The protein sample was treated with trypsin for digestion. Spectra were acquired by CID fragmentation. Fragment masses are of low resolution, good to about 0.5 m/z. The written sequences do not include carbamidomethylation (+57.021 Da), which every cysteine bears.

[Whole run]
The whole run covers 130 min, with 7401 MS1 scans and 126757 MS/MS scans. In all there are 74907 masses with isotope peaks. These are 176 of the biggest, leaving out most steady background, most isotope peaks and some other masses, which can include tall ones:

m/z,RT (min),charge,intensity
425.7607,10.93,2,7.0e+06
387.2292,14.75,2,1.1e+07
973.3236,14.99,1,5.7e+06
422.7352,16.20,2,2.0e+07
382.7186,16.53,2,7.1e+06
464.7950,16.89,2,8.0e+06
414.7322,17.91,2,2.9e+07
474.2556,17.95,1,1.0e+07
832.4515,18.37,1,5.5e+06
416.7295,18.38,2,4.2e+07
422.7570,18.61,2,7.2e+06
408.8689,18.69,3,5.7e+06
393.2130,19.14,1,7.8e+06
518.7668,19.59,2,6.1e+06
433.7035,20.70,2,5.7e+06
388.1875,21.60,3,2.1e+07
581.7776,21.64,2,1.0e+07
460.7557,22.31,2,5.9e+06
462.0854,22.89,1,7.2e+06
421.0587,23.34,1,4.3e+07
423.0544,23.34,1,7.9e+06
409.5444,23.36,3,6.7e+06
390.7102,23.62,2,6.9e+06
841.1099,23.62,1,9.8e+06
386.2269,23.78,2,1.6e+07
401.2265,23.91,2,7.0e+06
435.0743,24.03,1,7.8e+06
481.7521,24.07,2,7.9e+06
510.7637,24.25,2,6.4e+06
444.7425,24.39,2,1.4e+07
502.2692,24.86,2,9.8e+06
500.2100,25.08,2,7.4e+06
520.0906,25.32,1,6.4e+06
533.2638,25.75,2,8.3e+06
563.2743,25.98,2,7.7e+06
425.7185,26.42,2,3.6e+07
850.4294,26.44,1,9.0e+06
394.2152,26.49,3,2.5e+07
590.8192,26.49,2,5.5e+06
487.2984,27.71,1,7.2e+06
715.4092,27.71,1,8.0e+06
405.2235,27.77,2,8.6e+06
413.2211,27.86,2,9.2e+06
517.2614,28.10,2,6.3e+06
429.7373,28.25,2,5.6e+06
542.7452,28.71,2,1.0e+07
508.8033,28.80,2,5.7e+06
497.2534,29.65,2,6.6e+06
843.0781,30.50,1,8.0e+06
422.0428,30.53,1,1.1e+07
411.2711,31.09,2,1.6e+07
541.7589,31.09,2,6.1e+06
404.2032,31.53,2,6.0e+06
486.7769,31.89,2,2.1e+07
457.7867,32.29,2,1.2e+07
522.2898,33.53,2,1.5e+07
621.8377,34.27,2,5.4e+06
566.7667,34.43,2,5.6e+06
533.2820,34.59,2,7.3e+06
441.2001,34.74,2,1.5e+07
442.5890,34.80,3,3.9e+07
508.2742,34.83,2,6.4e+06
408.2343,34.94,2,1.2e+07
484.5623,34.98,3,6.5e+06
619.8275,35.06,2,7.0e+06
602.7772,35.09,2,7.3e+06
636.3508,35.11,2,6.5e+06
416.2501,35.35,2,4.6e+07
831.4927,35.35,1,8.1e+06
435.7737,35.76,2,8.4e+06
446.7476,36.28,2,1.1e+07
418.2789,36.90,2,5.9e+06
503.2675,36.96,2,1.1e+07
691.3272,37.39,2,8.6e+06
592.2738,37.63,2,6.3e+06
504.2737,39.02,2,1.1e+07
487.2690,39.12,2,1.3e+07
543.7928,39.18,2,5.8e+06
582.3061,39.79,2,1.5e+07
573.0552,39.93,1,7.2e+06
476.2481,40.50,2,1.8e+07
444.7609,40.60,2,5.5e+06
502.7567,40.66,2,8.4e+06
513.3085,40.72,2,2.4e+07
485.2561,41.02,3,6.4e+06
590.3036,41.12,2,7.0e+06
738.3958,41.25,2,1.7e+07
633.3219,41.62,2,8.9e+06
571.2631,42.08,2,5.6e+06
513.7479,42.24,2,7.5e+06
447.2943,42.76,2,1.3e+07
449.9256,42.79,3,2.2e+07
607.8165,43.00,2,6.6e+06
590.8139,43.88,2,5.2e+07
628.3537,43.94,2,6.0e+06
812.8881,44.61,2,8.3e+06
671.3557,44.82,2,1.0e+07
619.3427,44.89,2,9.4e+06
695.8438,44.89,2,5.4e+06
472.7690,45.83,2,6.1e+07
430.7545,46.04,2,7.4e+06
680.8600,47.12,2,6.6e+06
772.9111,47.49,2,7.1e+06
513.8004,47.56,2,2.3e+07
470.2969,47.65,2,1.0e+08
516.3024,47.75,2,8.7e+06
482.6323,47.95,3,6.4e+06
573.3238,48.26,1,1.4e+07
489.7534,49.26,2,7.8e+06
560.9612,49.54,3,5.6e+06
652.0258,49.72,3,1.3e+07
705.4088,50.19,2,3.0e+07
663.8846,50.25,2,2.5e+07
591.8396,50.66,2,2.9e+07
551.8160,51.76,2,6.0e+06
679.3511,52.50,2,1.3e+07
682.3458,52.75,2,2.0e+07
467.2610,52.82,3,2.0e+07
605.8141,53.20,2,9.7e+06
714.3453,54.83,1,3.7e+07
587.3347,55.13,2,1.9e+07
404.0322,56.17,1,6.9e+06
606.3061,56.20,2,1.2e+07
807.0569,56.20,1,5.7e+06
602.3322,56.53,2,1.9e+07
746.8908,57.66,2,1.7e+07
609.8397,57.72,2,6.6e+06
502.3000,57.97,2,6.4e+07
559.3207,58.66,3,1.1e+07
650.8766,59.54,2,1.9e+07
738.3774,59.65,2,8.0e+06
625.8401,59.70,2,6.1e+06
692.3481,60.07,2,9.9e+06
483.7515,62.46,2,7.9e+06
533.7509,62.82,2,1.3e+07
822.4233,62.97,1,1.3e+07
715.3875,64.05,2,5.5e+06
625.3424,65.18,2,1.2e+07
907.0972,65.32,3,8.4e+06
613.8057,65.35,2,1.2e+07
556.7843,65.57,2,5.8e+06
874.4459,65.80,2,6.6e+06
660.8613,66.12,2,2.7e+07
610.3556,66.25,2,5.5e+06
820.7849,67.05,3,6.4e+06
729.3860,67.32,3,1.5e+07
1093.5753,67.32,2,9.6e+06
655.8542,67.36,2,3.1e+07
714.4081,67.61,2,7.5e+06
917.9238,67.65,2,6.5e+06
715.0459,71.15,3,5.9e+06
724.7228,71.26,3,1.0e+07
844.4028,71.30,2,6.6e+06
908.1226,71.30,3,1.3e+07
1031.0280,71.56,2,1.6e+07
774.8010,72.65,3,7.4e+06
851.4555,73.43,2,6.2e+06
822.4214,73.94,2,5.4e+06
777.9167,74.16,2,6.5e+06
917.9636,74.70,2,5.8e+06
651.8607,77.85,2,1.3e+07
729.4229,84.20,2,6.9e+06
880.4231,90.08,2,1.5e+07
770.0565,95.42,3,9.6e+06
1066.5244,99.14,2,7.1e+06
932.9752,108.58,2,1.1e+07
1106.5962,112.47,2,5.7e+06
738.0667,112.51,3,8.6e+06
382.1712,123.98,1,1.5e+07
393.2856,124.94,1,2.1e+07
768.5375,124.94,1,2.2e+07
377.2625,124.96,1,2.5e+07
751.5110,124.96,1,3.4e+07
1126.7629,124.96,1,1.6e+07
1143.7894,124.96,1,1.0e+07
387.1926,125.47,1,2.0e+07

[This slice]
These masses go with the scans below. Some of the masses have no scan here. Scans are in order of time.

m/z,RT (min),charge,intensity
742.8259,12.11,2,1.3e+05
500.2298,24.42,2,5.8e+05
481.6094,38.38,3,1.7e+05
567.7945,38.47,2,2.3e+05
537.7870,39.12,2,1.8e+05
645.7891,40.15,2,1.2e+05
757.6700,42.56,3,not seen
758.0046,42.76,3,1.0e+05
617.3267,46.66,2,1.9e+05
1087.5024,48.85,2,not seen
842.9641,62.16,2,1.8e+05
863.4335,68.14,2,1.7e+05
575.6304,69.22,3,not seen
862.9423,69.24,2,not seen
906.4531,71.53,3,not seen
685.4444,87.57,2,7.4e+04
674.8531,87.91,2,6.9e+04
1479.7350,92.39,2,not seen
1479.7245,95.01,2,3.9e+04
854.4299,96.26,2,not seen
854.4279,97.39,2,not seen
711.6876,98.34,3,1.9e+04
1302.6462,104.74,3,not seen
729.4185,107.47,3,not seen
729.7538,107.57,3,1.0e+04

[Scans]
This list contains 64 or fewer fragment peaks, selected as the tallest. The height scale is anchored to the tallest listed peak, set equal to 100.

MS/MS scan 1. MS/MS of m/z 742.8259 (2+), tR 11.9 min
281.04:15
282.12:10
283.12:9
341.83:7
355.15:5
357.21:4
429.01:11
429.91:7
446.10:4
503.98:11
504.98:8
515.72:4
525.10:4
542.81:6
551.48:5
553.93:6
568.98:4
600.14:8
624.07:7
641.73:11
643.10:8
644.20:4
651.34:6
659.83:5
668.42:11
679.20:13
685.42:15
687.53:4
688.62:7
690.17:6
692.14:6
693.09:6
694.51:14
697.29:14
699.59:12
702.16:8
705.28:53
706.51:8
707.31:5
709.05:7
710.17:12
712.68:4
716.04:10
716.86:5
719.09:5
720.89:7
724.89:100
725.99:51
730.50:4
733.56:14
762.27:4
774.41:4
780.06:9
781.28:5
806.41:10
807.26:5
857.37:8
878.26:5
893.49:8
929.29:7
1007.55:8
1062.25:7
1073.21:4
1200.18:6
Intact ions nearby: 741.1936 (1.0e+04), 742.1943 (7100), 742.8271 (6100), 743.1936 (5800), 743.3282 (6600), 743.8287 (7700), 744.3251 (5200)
Proposed sequence: TTSSTNSTPDSSGSR - high, 90%
Annotation:
- y7, 705.28
- parent-H2O 2+, 733.56
- b7, 679.20
- y13 2+, 641.73
- y8, 806.41
- b8, 780.06
- y10, 1007.55
- y9, 893.49
- y8 M+1, 807.26
- b8-H2O, 762.27

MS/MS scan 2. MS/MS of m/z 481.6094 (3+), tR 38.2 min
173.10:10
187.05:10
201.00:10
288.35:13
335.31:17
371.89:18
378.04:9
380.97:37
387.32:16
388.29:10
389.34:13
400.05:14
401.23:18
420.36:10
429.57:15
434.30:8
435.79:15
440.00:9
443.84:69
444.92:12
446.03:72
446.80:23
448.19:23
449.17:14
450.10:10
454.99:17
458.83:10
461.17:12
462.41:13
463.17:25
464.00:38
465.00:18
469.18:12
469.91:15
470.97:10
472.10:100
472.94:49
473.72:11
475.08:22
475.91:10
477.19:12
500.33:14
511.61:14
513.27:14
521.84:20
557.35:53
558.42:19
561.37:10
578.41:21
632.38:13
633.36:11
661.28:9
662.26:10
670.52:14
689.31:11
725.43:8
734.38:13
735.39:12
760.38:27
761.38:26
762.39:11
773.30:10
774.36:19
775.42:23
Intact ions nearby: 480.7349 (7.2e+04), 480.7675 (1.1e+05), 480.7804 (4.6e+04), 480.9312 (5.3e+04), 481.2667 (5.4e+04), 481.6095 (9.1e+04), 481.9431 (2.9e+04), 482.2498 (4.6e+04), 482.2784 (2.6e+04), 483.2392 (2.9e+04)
Proposed sequence: KGQM[Oxidation]PSQIGVLLR - very high, 99%
Annotation:
- b9 2+, 472.10
- y5, 557.35
- b11 2+, 578.41
- b10 2+, 521.84
- y5 M+1, 558.42
- y3, 401.23
- b7 2+, 387.32
- y7 2+, 400.05
- y6, 670.52
- y4, 500.33
- y2, 288.35
- b4, 461.17
- b7, 773.30

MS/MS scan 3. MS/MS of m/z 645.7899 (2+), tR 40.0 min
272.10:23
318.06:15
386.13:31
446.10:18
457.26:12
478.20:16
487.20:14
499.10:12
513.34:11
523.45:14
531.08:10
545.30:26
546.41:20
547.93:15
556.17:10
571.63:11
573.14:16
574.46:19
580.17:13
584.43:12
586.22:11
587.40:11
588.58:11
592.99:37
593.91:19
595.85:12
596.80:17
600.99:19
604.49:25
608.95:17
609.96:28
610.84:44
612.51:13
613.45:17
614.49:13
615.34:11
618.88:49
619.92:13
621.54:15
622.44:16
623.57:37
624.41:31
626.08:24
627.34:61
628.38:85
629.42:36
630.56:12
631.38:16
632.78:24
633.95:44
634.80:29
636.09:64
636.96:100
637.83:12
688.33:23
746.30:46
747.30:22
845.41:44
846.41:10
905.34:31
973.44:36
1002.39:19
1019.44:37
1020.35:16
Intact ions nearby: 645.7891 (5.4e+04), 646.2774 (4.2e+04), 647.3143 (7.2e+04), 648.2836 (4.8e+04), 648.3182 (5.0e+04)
Proposed sequence: MWQVCEANPR - very high, 99%
Annotation:
- parent-H2O 2+, 636.96
- y6, 746.30
- y7, 845.41
- b8, 1019.44
- y8, 973.44
- y3, 386.13
- b7, 905.34
- b4, 545.30
- y2, 272.10
- y6 M+1, 747.30
- b8-NH3, 1002.39
- b3, 446.10
- b8 M+1, 1020.35
- b2, 318.06
- y8 2+, 487.20
- y4, 457.26
- y5, 586.22
- y7 M+1, 846.41

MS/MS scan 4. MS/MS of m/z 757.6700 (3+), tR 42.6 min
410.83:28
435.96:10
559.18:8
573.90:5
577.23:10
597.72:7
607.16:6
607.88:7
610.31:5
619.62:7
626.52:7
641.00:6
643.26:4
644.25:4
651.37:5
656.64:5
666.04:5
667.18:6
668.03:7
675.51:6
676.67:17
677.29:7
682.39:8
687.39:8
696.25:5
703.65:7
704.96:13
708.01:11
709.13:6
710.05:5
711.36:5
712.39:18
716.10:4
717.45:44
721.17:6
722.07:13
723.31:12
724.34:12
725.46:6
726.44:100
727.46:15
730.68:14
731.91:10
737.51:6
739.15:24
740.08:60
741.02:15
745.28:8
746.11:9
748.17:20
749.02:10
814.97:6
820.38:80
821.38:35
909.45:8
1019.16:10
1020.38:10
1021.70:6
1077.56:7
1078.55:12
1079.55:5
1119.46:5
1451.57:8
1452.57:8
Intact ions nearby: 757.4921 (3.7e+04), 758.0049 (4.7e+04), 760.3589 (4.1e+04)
Proposed sequence: AYGSGKEDTPACDVPGFENTR - very high, 99%
Annotation:
- b14 2+, 726.44
- y7, 820.38
- b14-H2O 2+, 717.45
- y7 M+1, 821.38
- y7 2+, 410.83
- b13 2+, 676.67
- b5, 435.96
- y19 2+, 1019.16
- b14 M+1, 1452.57
- b9, 909.45
- b14, 1451.57
- y10 2+, 597.72
- b11, 1077.56

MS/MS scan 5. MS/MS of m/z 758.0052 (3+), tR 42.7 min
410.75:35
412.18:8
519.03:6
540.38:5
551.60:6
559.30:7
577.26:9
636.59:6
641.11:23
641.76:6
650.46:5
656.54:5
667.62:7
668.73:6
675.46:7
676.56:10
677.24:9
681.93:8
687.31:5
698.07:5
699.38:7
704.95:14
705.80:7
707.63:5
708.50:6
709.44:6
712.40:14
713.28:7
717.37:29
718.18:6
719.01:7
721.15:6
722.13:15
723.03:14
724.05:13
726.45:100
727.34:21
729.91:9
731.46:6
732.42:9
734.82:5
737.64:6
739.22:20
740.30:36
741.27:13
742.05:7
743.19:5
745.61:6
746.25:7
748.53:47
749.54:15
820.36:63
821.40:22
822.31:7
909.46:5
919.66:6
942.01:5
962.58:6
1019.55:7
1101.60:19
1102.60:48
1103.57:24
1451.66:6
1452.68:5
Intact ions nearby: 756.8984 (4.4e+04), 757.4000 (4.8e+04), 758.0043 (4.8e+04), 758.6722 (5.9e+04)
Proposed sequence: AYGSGKEDTPACDVPGFENTR isolated at M+1 - high, 85%
Annotation:
- b14 2+, 726.45
- y7, 820.36
- y7 2+, 410.75
- b14-H2O 2+, 717.37
- y7 M+1, 821.40
- b13 2+, 677.24
- y13 2+, 732.42
- y12 2+, 681.93
- y8, 919.66
- b14, 1451.66
- b9, 909.46
- b14 M+1, 1452.68

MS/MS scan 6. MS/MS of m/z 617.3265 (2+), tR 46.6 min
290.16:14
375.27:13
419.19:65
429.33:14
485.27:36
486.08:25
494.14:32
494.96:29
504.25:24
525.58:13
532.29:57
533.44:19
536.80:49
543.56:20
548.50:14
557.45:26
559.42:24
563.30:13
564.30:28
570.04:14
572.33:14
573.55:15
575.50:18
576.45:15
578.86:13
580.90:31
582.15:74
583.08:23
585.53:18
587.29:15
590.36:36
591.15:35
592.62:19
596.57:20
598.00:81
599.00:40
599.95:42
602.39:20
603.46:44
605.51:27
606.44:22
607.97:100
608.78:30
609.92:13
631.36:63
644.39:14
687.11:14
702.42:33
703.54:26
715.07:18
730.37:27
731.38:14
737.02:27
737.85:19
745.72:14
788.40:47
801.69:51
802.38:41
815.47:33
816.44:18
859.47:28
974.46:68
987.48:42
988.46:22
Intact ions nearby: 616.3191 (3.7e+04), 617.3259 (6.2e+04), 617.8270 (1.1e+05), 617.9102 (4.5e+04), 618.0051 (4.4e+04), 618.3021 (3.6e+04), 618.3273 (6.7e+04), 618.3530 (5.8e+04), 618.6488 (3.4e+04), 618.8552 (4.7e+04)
Proposed sequence: FVQEVVLEDR - very high, 99%
Annotation:
- y3, 419.19
- y5, 631.36
- y4, 532.29
- b5, 603.46
- y8, 987.48
- b7, 815.47
- b6, 702.42
- y7, 859.47
- y6, 730.37
- b4, 504.25
- y8 M+1, 988.46
- y4 M+1, 533.44
- b7 M+1, 816.44
- y2, 290.16
- y6 M+1, 731.38
- b3, 375.27

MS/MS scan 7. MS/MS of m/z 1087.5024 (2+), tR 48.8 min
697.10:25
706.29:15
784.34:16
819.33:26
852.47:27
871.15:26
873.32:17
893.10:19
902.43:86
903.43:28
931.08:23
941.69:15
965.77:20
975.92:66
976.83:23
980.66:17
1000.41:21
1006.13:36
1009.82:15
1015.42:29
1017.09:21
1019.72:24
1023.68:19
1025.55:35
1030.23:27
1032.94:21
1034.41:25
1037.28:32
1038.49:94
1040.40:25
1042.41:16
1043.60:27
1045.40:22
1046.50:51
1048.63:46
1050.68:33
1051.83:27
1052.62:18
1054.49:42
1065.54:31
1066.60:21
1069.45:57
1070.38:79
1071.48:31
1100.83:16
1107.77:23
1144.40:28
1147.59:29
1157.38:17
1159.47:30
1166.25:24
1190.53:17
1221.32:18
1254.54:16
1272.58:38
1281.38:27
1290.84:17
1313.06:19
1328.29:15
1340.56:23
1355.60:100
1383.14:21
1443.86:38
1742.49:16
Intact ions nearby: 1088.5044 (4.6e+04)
Proposed sequence: IAEDSSESPVEQPVDLESDK - high, 90%
Annotation:
- y12, 1355.60
- y8, 902.43
- b12, 1272.58
- y10, 1159.47
- b10, 1015.42
- y8 M+1, 903.43
- b11, 1144.40
- b8, 819.33
- y17 2+, 931.08
- y16 2+, 873.32
- b12-H2O, 1254.54
- y6, 706.29

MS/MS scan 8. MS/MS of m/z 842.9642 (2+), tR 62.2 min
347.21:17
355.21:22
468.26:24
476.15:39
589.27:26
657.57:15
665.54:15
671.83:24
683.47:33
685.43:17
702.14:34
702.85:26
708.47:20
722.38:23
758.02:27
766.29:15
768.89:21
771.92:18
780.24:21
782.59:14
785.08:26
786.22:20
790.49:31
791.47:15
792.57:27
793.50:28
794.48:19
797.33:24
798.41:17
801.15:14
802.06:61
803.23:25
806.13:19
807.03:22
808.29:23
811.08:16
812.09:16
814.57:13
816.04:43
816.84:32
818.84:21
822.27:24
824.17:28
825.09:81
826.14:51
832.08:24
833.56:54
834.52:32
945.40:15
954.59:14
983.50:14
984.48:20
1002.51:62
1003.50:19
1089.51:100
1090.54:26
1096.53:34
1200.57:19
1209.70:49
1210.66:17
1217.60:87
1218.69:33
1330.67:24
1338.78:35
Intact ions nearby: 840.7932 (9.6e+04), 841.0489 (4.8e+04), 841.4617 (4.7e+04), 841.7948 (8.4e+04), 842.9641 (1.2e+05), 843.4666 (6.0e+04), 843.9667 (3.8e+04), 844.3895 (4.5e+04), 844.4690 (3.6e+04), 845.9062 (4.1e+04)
Proposed sequence: AVALIQSGNEILETAR - very high, 99%
Annotation:
- y10, 1089.51
- y11, 1217.60
- y9, 1002.51
- parent-H2O 2+, 833.56
- b12, 1209.70
- y4, 476.15
- b13, 1338.78
- y6, 702.14
- b11, 1096.53
- y11 M+1, 1218.69
- b7, 683.47
- y14 2+, 758.02
- y5, 589.27
- y10 M+1, 1090.54
- y12, 1330.67
- b5, 468.26
- b8-H2O or y13 2+, 722.38
- b4, 355.21
- y9-H2O, 984.48
- y9 M+1, 1003.50
- y11-NH3, 1200.57
- b12 M+1, 1210.66
- y3, 347.21
- y6-NH3, 685.43
- y8, 945.40
- b10, 983.50

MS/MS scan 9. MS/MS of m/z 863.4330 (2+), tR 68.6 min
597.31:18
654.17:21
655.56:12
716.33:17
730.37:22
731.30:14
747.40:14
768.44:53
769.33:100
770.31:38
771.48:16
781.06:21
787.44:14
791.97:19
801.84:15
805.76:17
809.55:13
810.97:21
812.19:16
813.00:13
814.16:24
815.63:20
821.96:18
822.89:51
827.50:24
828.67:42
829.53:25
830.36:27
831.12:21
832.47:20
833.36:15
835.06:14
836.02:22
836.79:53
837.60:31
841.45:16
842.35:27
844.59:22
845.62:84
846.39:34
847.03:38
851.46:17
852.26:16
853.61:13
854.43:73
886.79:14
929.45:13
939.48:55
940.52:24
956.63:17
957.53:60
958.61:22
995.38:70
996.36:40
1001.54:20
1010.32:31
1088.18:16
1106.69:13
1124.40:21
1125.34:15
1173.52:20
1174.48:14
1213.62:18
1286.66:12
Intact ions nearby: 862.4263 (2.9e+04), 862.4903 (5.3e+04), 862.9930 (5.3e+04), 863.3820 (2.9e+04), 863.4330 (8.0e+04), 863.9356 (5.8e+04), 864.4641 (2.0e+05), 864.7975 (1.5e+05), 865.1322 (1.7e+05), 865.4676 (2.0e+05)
Proposed sequence: QIVVIYAAVN[Deamidated]GFCDR - moderate, 80%
Annotation:
- y6, 769.33
- parent-H2O 2+, 854.43
- b9, 957.53
- y8, 939.48
- y6 M+1, 770.31
- y9, 1010.32
- b9 M+1, 958.61
- y5, 654.17
- y10, 1173.52
- y4, 597.31
- b6, 716.33
- b8-NH3, 841.45
- y10 M+1, 1174.48
- b7, 787.44
- y11, 1286.66

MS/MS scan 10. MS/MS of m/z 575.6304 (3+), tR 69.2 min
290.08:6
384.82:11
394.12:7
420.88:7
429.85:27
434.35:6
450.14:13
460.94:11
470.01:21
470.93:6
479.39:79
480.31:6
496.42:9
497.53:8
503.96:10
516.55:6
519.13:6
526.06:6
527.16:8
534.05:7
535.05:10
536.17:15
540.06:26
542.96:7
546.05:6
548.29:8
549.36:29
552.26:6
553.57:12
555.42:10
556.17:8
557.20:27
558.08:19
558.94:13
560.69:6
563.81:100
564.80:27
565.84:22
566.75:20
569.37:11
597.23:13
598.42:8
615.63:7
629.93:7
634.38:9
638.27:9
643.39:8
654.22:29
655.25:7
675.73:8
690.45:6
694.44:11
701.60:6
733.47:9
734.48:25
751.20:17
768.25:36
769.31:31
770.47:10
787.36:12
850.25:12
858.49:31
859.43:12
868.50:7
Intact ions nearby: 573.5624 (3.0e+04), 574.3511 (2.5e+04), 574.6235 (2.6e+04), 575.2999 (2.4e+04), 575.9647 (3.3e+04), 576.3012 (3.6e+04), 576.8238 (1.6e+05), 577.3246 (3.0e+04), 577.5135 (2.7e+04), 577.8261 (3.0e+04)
Proposed sequence: QIVVIYAAVNGFCDR - very high, 99%
Annotation:
- b9 2+, 479.39
- y6, 768.25
- b8, 858.49
- y5, 654.22
- b8 2+, 429.85
- y4, 597.23
- y3, 450.14
- b7, 787.36
- b8 M+1, 859.43
- y6 2+, 384.82
- b12 2+, 638.27
- y11 2+, 643.39
- y5 M+1, 655.25
- y7 2+, 434.35
- y2, 290.08

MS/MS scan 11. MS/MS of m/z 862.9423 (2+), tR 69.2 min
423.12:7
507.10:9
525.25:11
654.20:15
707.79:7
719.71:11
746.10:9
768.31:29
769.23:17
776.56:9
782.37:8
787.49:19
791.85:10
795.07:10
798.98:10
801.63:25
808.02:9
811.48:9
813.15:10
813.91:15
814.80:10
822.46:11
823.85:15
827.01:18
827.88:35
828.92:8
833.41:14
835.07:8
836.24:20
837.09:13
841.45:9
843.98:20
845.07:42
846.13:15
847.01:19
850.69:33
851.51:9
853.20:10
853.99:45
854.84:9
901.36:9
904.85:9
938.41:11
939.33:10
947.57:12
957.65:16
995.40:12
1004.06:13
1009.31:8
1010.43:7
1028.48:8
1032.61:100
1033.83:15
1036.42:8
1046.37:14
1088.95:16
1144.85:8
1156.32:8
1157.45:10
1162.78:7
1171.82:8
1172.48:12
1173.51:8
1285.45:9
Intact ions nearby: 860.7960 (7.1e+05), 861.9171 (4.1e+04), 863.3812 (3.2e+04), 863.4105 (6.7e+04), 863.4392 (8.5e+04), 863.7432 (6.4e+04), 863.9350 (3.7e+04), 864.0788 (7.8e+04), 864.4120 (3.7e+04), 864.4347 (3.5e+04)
Same neutral mass as scan 10, in a different charge state and at about the same time. Recurring here: scan 10's b7, y5 and y6.
Proposed sequence: QIVVIYAAVNGFCDR - very high, 99%
Annotation:
- parent-H2O 2+, 853.99
- y6, 768.31
- b7, 787.49
- y6 M+1, 769.23
- b9, 957.65
- y5, 654.20
- y10, 1172.48
- y8, 938.41
- y14 2+, 798.98
- b8-NH3, 841.45
- y11, 1285.45
- y10 M+1, 1173.51
- y9, 1009.31
- b4-NH3, 423.12

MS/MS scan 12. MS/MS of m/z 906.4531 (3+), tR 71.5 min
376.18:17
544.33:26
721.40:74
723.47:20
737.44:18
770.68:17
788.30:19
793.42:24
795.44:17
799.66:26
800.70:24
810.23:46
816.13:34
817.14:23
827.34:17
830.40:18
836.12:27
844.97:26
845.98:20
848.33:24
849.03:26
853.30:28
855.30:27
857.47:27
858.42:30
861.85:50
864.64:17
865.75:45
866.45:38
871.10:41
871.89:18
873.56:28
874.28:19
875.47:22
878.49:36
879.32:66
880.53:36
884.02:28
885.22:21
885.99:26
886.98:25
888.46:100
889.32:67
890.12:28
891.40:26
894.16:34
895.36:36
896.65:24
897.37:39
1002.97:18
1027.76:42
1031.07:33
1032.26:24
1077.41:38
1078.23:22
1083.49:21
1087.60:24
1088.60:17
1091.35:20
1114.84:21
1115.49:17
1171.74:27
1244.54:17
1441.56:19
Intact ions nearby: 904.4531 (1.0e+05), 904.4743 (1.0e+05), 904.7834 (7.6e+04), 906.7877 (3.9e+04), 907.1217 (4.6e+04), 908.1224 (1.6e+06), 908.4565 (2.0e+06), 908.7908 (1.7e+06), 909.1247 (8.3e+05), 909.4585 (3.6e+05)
Proposed sequence: IASPPVVGSCLYGIDTPSDGELISNR - high, 90%
Annotation:
- b8, 721.40
- y19 2+, 1027.76
- y20 2+, 1077.41
- b16 2+, 816.13
- b23 2+, 1171.74
- y10 2+, 544.33
- y10, 1087.60
- y16 2+, 875.47
- y7, 788.30
- y14 2+, 737.44
- b22 2+, 1115.49
- b17 2+, 864.64
- b12, 1244.54
- y3, 376.18
- y10 M+1, 1088.60

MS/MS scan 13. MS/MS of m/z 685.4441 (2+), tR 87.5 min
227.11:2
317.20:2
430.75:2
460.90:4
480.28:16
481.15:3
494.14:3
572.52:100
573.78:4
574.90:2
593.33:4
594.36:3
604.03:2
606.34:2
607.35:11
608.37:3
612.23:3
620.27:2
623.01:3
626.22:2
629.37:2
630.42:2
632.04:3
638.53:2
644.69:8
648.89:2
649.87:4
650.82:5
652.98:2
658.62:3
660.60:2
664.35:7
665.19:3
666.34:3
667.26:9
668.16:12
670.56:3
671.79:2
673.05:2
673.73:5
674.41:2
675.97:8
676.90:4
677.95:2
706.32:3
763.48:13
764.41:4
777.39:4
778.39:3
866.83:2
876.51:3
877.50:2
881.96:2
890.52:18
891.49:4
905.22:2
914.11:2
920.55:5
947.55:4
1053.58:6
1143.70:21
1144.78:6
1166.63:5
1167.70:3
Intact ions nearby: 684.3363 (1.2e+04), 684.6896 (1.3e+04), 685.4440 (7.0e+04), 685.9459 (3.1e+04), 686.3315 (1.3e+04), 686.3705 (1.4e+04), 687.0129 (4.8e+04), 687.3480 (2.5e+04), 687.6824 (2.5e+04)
Proposed sequence: LLPVALGLLYLGK - very high, 99%
Annotation:
- y11 2+, 572.52
- y11, 1143.70
- b9, 890.52
- y4, 480.28
- y7, 763.48
- b6, 607.35
- b7, 664.35
- b10, 1053.58
- y11 M+1, 1144.78
- b11, 1166.63
- b9 M+1, 891.49
- y7 M+1, 764.41
- y5, 593.33
- y9, 947.55
- b8, 777.39
- y6, 706.32
- b7 M+1, 665.19
- b11 M+1, 1167.70
- b5, 494.14
- y4 M+1, 481.15
- y8, 876.51
- b6 M+1, 608.37
- b2, 227.11
- y3, 317.20

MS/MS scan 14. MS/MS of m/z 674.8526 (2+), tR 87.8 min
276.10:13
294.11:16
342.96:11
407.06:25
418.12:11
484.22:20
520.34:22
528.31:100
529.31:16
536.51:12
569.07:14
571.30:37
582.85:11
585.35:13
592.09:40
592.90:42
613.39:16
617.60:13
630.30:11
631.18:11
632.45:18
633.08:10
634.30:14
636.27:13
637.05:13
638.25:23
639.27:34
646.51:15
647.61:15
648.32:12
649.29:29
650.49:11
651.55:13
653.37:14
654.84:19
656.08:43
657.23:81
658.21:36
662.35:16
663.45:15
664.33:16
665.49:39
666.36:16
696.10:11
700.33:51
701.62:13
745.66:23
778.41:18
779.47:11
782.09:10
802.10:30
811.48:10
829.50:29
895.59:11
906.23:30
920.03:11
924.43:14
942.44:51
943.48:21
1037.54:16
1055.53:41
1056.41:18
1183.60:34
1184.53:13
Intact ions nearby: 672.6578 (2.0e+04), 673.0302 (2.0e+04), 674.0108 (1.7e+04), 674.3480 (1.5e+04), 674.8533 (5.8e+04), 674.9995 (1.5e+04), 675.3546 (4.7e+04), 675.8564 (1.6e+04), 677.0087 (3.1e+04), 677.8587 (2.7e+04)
Proposed sequence: IESIQEELLQF - very high, 99%
Annotation:
- b6, 700.33
- b8, 942.44
- b9, 1055.53
- parent-H2O 2+, 665.49
- b5, 571.30
- b10, 1183.60
- y5, 649.29
- b7, 829.50
- y3, 407.06
- y4, 520.34
- b8 M+1, 943.48
- y6, 778.41
- b9 M+1, 1056.41
- b9-H2O, 1037.54
- y2, 294.11
- b8-H2O, 924.43
- y2-H2O, 276.10
- b10 M+1, 1184.53
- y5 M+1, 650.49
- y6 M+1, 779.47

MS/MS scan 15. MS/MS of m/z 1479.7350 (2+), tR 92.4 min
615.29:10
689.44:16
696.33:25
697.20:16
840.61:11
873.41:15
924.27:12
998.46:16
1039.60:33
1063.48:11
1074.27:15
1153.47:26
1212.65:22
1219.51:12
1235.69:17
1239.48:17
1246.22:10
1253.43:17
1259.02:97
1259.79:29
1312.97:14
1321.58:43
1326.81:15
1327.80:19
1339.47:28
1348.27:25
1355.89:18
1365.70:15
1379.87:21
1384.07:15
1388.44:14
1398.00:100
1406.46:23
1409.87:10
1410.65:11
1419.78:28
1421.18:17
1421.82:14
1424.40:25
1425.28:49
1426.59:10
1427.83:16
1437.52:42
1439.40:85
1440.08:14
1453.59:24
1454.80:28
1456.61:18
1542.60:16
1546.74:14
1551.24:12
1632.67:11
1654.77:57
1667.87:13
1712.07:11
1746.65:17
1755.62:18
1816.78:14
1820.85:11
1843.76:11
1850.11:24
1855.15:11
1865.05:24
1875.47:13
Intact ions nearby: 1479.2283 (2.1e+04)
Proposed sequence: GLN[Deamidated]GVPDIVECSYVQSTVTELPFFASK - very low, 30%; or GLNGVPDIVECSYVQSTVTELPFFASK isolated at M+1 - very low, 20%
Annotation for the first candidate:
- y22 2+, 1259.02
- y9, 1039.60
- y13, 1454.80
- y6, 696.33
- y11, 1239.48
- y12, 1326.81
- b15, 1632.67
- b17, 1820.85

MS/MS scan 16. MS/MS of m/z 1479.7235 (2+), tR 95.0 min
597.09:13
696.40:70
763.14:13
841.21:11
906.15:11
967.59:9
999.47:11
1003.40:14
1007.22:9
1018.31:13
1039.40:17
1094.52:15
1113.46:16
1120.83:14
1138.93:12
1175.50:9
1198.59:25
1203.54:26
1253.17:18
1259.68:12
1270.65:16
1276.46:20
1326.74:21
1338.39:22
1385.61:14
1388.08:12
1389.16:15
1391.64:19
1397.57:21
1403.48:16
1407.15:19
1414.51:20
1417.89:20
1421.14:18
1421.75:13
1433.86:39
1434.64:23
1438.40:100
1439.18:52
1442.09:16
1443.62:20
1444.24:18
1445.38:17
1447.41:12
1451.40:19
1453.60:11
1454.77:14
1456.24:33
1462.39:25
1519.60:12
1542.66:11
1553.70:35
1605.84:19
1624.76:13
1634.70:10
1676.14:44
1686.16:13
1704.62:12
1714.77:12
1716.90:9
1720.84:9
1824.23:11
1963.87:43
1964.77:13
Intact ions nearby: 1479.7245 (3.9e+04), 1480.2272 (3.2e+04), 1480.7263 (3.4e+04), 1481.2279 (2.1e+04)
Proposed sequence: GLN[Deamidated]GVPDIVECSYVQSTVTELPFFASK - very low, 35%
Annotation:
- y6, 696.40
- y17, 1963.87
- y14, 1553.70
- y12, 1326.74
- y26 2+, 1451.40
- y9, 1039.40
- y13, 1454.77
- y17 M+1, 1964.77
- y15, 1716.90
- a10, 967.59

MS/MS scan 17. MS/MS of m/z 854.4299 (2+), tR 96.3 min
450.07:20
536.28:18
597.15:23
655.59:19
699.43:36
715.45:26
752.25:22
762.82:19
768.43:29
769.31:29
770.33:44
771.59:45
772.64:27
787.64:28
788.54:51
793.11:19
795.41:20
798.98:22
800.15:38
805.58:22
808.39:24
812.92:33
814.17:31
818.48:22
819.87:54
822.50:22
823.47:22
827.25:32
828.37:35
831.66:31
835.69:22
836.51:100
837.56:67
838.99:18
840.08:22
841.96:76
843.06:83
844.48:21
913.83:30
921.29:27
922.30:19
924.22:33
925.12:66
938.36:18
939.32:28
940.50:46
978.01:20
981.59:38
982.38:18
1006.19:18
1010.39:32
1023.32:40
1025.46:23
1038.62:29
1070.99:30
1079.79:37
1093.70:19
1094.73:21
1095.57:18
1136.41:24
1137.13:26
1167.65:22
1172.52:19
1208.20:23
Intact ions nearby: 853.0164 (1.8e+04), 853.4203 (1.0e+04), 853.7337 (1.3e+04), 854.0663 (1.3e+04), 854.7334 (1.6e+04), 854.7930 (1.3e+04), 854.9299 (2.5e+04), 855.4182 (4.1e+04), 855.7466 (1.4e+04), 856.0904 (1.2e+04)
Compared with scan 10, the neutral mass is about 17.02 Da lighter. Shared peaks include that scan's y3, y4 and y6. Moved by the same mass: scan 10's b7 to 770.33.
Proposed sequence: [Gln->pyro-Glu]-QIVVIYAAVNGFCDR - very high, 99%
Annotation:
- b9, 940.50
- b7, 770.33
- b6, 699.43
- y6, 768.43
- y4, 597.15
- b8-H2O, 823.47
- y14 2+, 798.98
- y3, 450.07
- y10, 1172.52
- b11-H2O, 1093.70
- y8, 938.36
- b5, 536.28

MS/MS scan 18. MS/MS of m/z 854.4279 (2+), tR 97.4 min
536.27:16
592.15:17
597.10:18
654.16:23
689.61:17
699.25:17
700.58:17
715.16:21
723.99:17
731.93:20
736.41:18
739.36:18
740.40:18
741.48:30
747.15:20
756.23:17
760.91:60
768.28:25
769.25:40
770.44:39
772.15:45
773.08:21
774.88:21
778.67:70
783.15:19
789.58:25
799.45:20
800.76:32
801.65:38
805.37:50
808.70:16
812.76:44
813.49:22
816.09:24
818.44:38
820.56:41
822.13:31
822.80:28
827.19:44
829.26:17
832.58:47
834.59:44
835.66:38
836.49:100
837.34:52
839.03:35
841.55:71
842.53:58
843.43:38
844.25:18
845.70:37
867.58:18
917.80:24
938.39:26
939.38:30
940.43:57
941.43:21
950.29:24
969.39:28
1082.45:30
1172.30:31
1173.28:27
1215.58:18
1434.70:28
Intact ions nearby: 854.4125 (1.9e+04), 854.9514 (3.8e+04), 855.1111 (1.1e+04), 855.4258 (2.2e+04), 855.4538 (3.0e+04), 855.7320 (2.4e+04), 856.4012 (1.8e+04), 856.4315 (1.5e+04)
The same precursor as scan 17. Recurring here: scan 17's b5, b6, b9, y4, y6, y8 and y10.
Proposed sequence: [Gln->pyro-Glu]-QIVVIYAAVNGFCDR - high, 90%
Annotation:
- b8, 841.55
- b9, 940.43
- parent-H2O 2+, 845.70
- y10, 1172.30
- y10 M+1, 1173.28
- y8, 938.39
- y6, 768.28
- y5, 654.16
- b9 M+1, 941.43
- y4, 597.10
- b6, 699.25
- b5, 536.27

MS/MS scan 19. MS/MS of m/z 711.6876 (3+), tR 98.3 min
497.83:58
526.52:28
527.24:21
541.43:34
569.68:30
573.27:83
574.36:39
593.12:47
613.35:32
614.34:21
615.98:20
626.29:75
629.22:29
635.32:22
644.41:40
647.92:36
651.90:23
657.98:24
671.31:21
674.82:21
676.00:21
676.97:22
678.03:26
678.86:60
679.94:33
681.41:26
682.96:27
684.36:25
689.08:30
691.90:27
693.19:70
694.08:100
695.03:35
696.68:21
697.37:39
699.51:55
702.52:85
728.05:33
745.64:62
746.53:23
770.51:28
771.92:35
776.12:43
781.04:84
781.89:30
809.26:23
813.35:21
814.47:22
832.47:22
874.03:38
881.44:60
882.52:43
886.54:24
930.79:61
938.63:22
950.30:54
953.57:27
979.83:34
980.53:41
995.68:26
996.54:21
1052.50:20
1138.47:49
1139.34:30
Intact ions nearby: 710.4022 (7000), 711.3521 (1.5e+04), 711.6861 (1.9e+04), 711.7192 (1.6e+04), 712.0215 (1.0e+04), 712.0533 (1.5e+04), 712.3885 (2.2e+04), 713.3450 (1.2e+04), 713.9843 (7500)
Proposed sequence: NLQDIIAILGMDELSEDDK isolated at M+1 - high, 90%
Annotation:
- y11 2+, 626.29
- b8, 881.44
- b9 2+, 497.83
- y8, 950.30
- y10, 1138.47
- y5, 593.12
- b8 M+1, 882.52
- b6, 697.37
- y9 2+, 541.43
- y10 M+1, 1139.34
- y10 2+, 569.68
- b10 2+, 526.52
- b14 2+, 770.51
- y12 2+, 682.96

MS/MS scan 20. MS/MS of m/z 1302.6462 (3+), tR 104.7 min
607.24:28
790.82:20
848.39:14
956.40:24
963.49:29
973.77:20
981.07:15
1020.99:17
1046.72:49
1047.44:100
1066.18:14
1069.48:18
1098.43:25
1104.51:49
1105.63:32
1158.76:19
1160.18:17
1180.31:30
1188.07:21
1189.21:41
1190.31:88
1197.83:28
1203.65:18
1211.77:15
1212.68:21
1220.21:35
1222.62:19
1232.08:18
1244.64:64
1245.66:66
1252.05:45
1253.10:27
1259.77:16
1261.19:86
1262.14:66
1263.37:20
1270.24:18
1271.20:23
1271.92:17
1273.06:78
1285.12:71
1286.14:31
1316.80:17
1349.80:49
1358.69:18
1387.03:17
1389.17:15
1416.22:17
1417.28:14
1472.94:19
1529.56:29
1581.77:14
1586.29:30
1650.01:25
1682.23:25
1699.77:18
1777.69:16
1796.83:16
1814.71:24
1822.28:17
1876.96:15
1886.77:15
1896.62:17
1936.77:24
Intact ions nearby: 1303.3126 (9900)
Proposed sequence: [Gln->pyro-Glu]-QILVGIQDLLDQPNPADPAQTDGYHLFIQDPAEYK - high, 90%
Annotation:
- y18 2+, 1047.44
- y32 3+, 1190.31
- y22 2+, 1245.66
- y19 2+, 1104.51
- y28 2+, 1586.29
- y8 or b9, 963.49
- y5 or b6, 607.24
- b18 2+, 956.40
- y13 2+, 790.82
- y15, 1796.83
- y14 2+, 848.39

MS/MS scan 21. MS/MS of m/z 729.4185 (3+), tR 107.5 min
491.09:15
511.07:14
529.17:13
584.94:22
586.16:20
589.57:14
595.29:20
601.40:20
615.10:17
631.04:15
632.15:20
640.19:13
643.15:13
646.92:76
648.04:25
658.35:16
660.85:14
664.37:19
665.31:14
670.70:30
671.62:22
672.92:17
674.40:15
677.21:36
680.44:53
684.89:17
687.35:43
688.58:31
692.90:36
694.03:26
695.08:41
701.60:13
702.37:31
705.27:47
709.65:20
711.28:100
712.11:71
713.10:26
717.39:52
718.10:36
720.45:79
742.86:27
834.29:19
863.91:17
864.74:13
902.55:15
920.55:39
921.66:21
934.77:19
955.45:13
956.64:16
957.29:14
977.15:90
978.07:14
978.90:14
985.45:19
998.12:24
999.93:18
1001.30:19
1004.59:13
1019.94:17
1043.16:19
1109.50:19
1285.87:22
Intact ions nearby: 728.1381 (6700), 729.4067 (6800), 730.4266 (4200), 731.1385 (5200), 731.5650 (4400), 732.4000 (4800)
Proposed sequence: TITNQMQAIIGISLLEILSK - moderate, 75%
Annotation:
- b18 2+, 977.15
- b17 2+, 920.55
- y6, 702.37
- b14 2+, 742.86
- y19 2+, 1043.16
- b16 2+, 863.91
- y8, 902.55
- b12 2+, 643.15

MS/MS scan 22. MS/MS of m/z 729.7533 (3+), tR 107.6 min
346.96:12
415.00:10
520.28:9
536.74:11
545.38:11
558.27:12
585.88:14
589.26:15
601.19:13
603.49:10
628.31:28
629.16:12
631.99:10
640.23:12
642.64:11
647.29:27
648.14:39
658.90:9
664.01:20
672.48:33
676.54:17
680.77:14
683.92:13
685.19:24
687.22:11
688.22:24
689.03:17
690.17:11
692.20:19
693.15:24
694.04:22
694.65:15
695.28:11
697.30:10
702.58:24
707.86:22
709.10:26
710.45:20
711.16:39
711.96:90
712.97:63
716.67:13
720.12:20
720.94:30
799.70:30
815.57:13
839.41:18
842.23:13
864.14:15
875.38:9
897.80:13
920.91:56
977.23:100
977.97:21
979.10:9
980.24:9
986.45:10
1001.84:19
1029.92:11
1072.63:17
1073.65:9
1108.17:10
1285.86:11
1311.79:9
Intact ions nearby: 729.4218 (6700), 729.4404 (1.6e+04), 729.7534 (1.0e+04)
Proposed sequence: TITNQMQAIIGISLLEILSK isolated at M+1 - very high, 99%
Annotation:
- b18 2+, 977.23
- b17 2+, 920.91
- b15 2+, 799.70
- y6, 702.58
- y10, 1072.63
- b16 2+, 864.14
- y5, 589.26
- y7, 815.57
- b5, 558.27
- y10 2+, 536.74
- y18 2+, 986.45
- y10 M+1, 1073.65

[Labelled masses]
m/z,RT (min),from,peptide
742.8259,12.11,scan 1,TTSSTNSTPDSSGSR
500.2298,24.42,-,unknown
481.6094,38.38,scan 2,KGQM[Oxidation]PSQIGVLLR
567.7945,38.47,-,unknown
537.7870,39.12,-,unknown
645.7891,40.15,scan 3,MWQVCEANPR
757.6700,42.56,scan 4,AYGSGKEDTPACDVPGFENTR
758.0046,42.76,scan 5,AYGSGKEDTPACDVPGFENTR isolated at M+1
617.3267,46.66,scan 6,FVQEVVLEDR
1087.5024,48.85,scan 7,IAEDSSESPVEQPVDLESDK
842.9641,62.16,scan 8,AVALIQSGNEILETAR
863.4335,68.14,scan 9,QIVVIYAAVN[Deamidated]GFCDR (uncertain)
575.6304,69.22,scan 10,QIVVIYAAVNGFCDR
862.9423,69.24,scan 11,QIVVIYAAVNGFCDR
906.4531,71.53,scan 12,IASPPVVGSCLYGIDTPSDGELISNR
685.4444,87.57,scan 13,LLPVALGLLYLGK
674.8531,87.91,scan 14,IESIQEELLQF
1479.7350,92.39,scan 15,GLN[Deamidated]GVPDIVECSYVQSTVTELPFFASK (only a guess)
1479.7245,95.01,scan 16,GLN[Deamidated]GVPDIVECSYVQSTVTELPFFASK (only a guess)
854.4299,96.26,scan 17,[Gln->pyro-Glu]-QIVVIYAAVNGFCDR
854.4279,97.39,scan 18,[Gln->pyro-Glu]-QIVVIYAAVNGFCDR
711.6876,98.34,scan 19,NLQDIIAILGMDELSEDDK isolated at M+1
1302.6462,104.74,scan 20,[Gln->pyro-Glu]-QILVGIQDLLDQPNPADPAQTDGYHLFIQDPAEYK
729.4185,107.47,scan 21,TITNQMQAIIGISLLEILSK (uncertain)
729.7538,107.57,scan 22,TITNQMQAIIGISLLEILSK isolated at M+1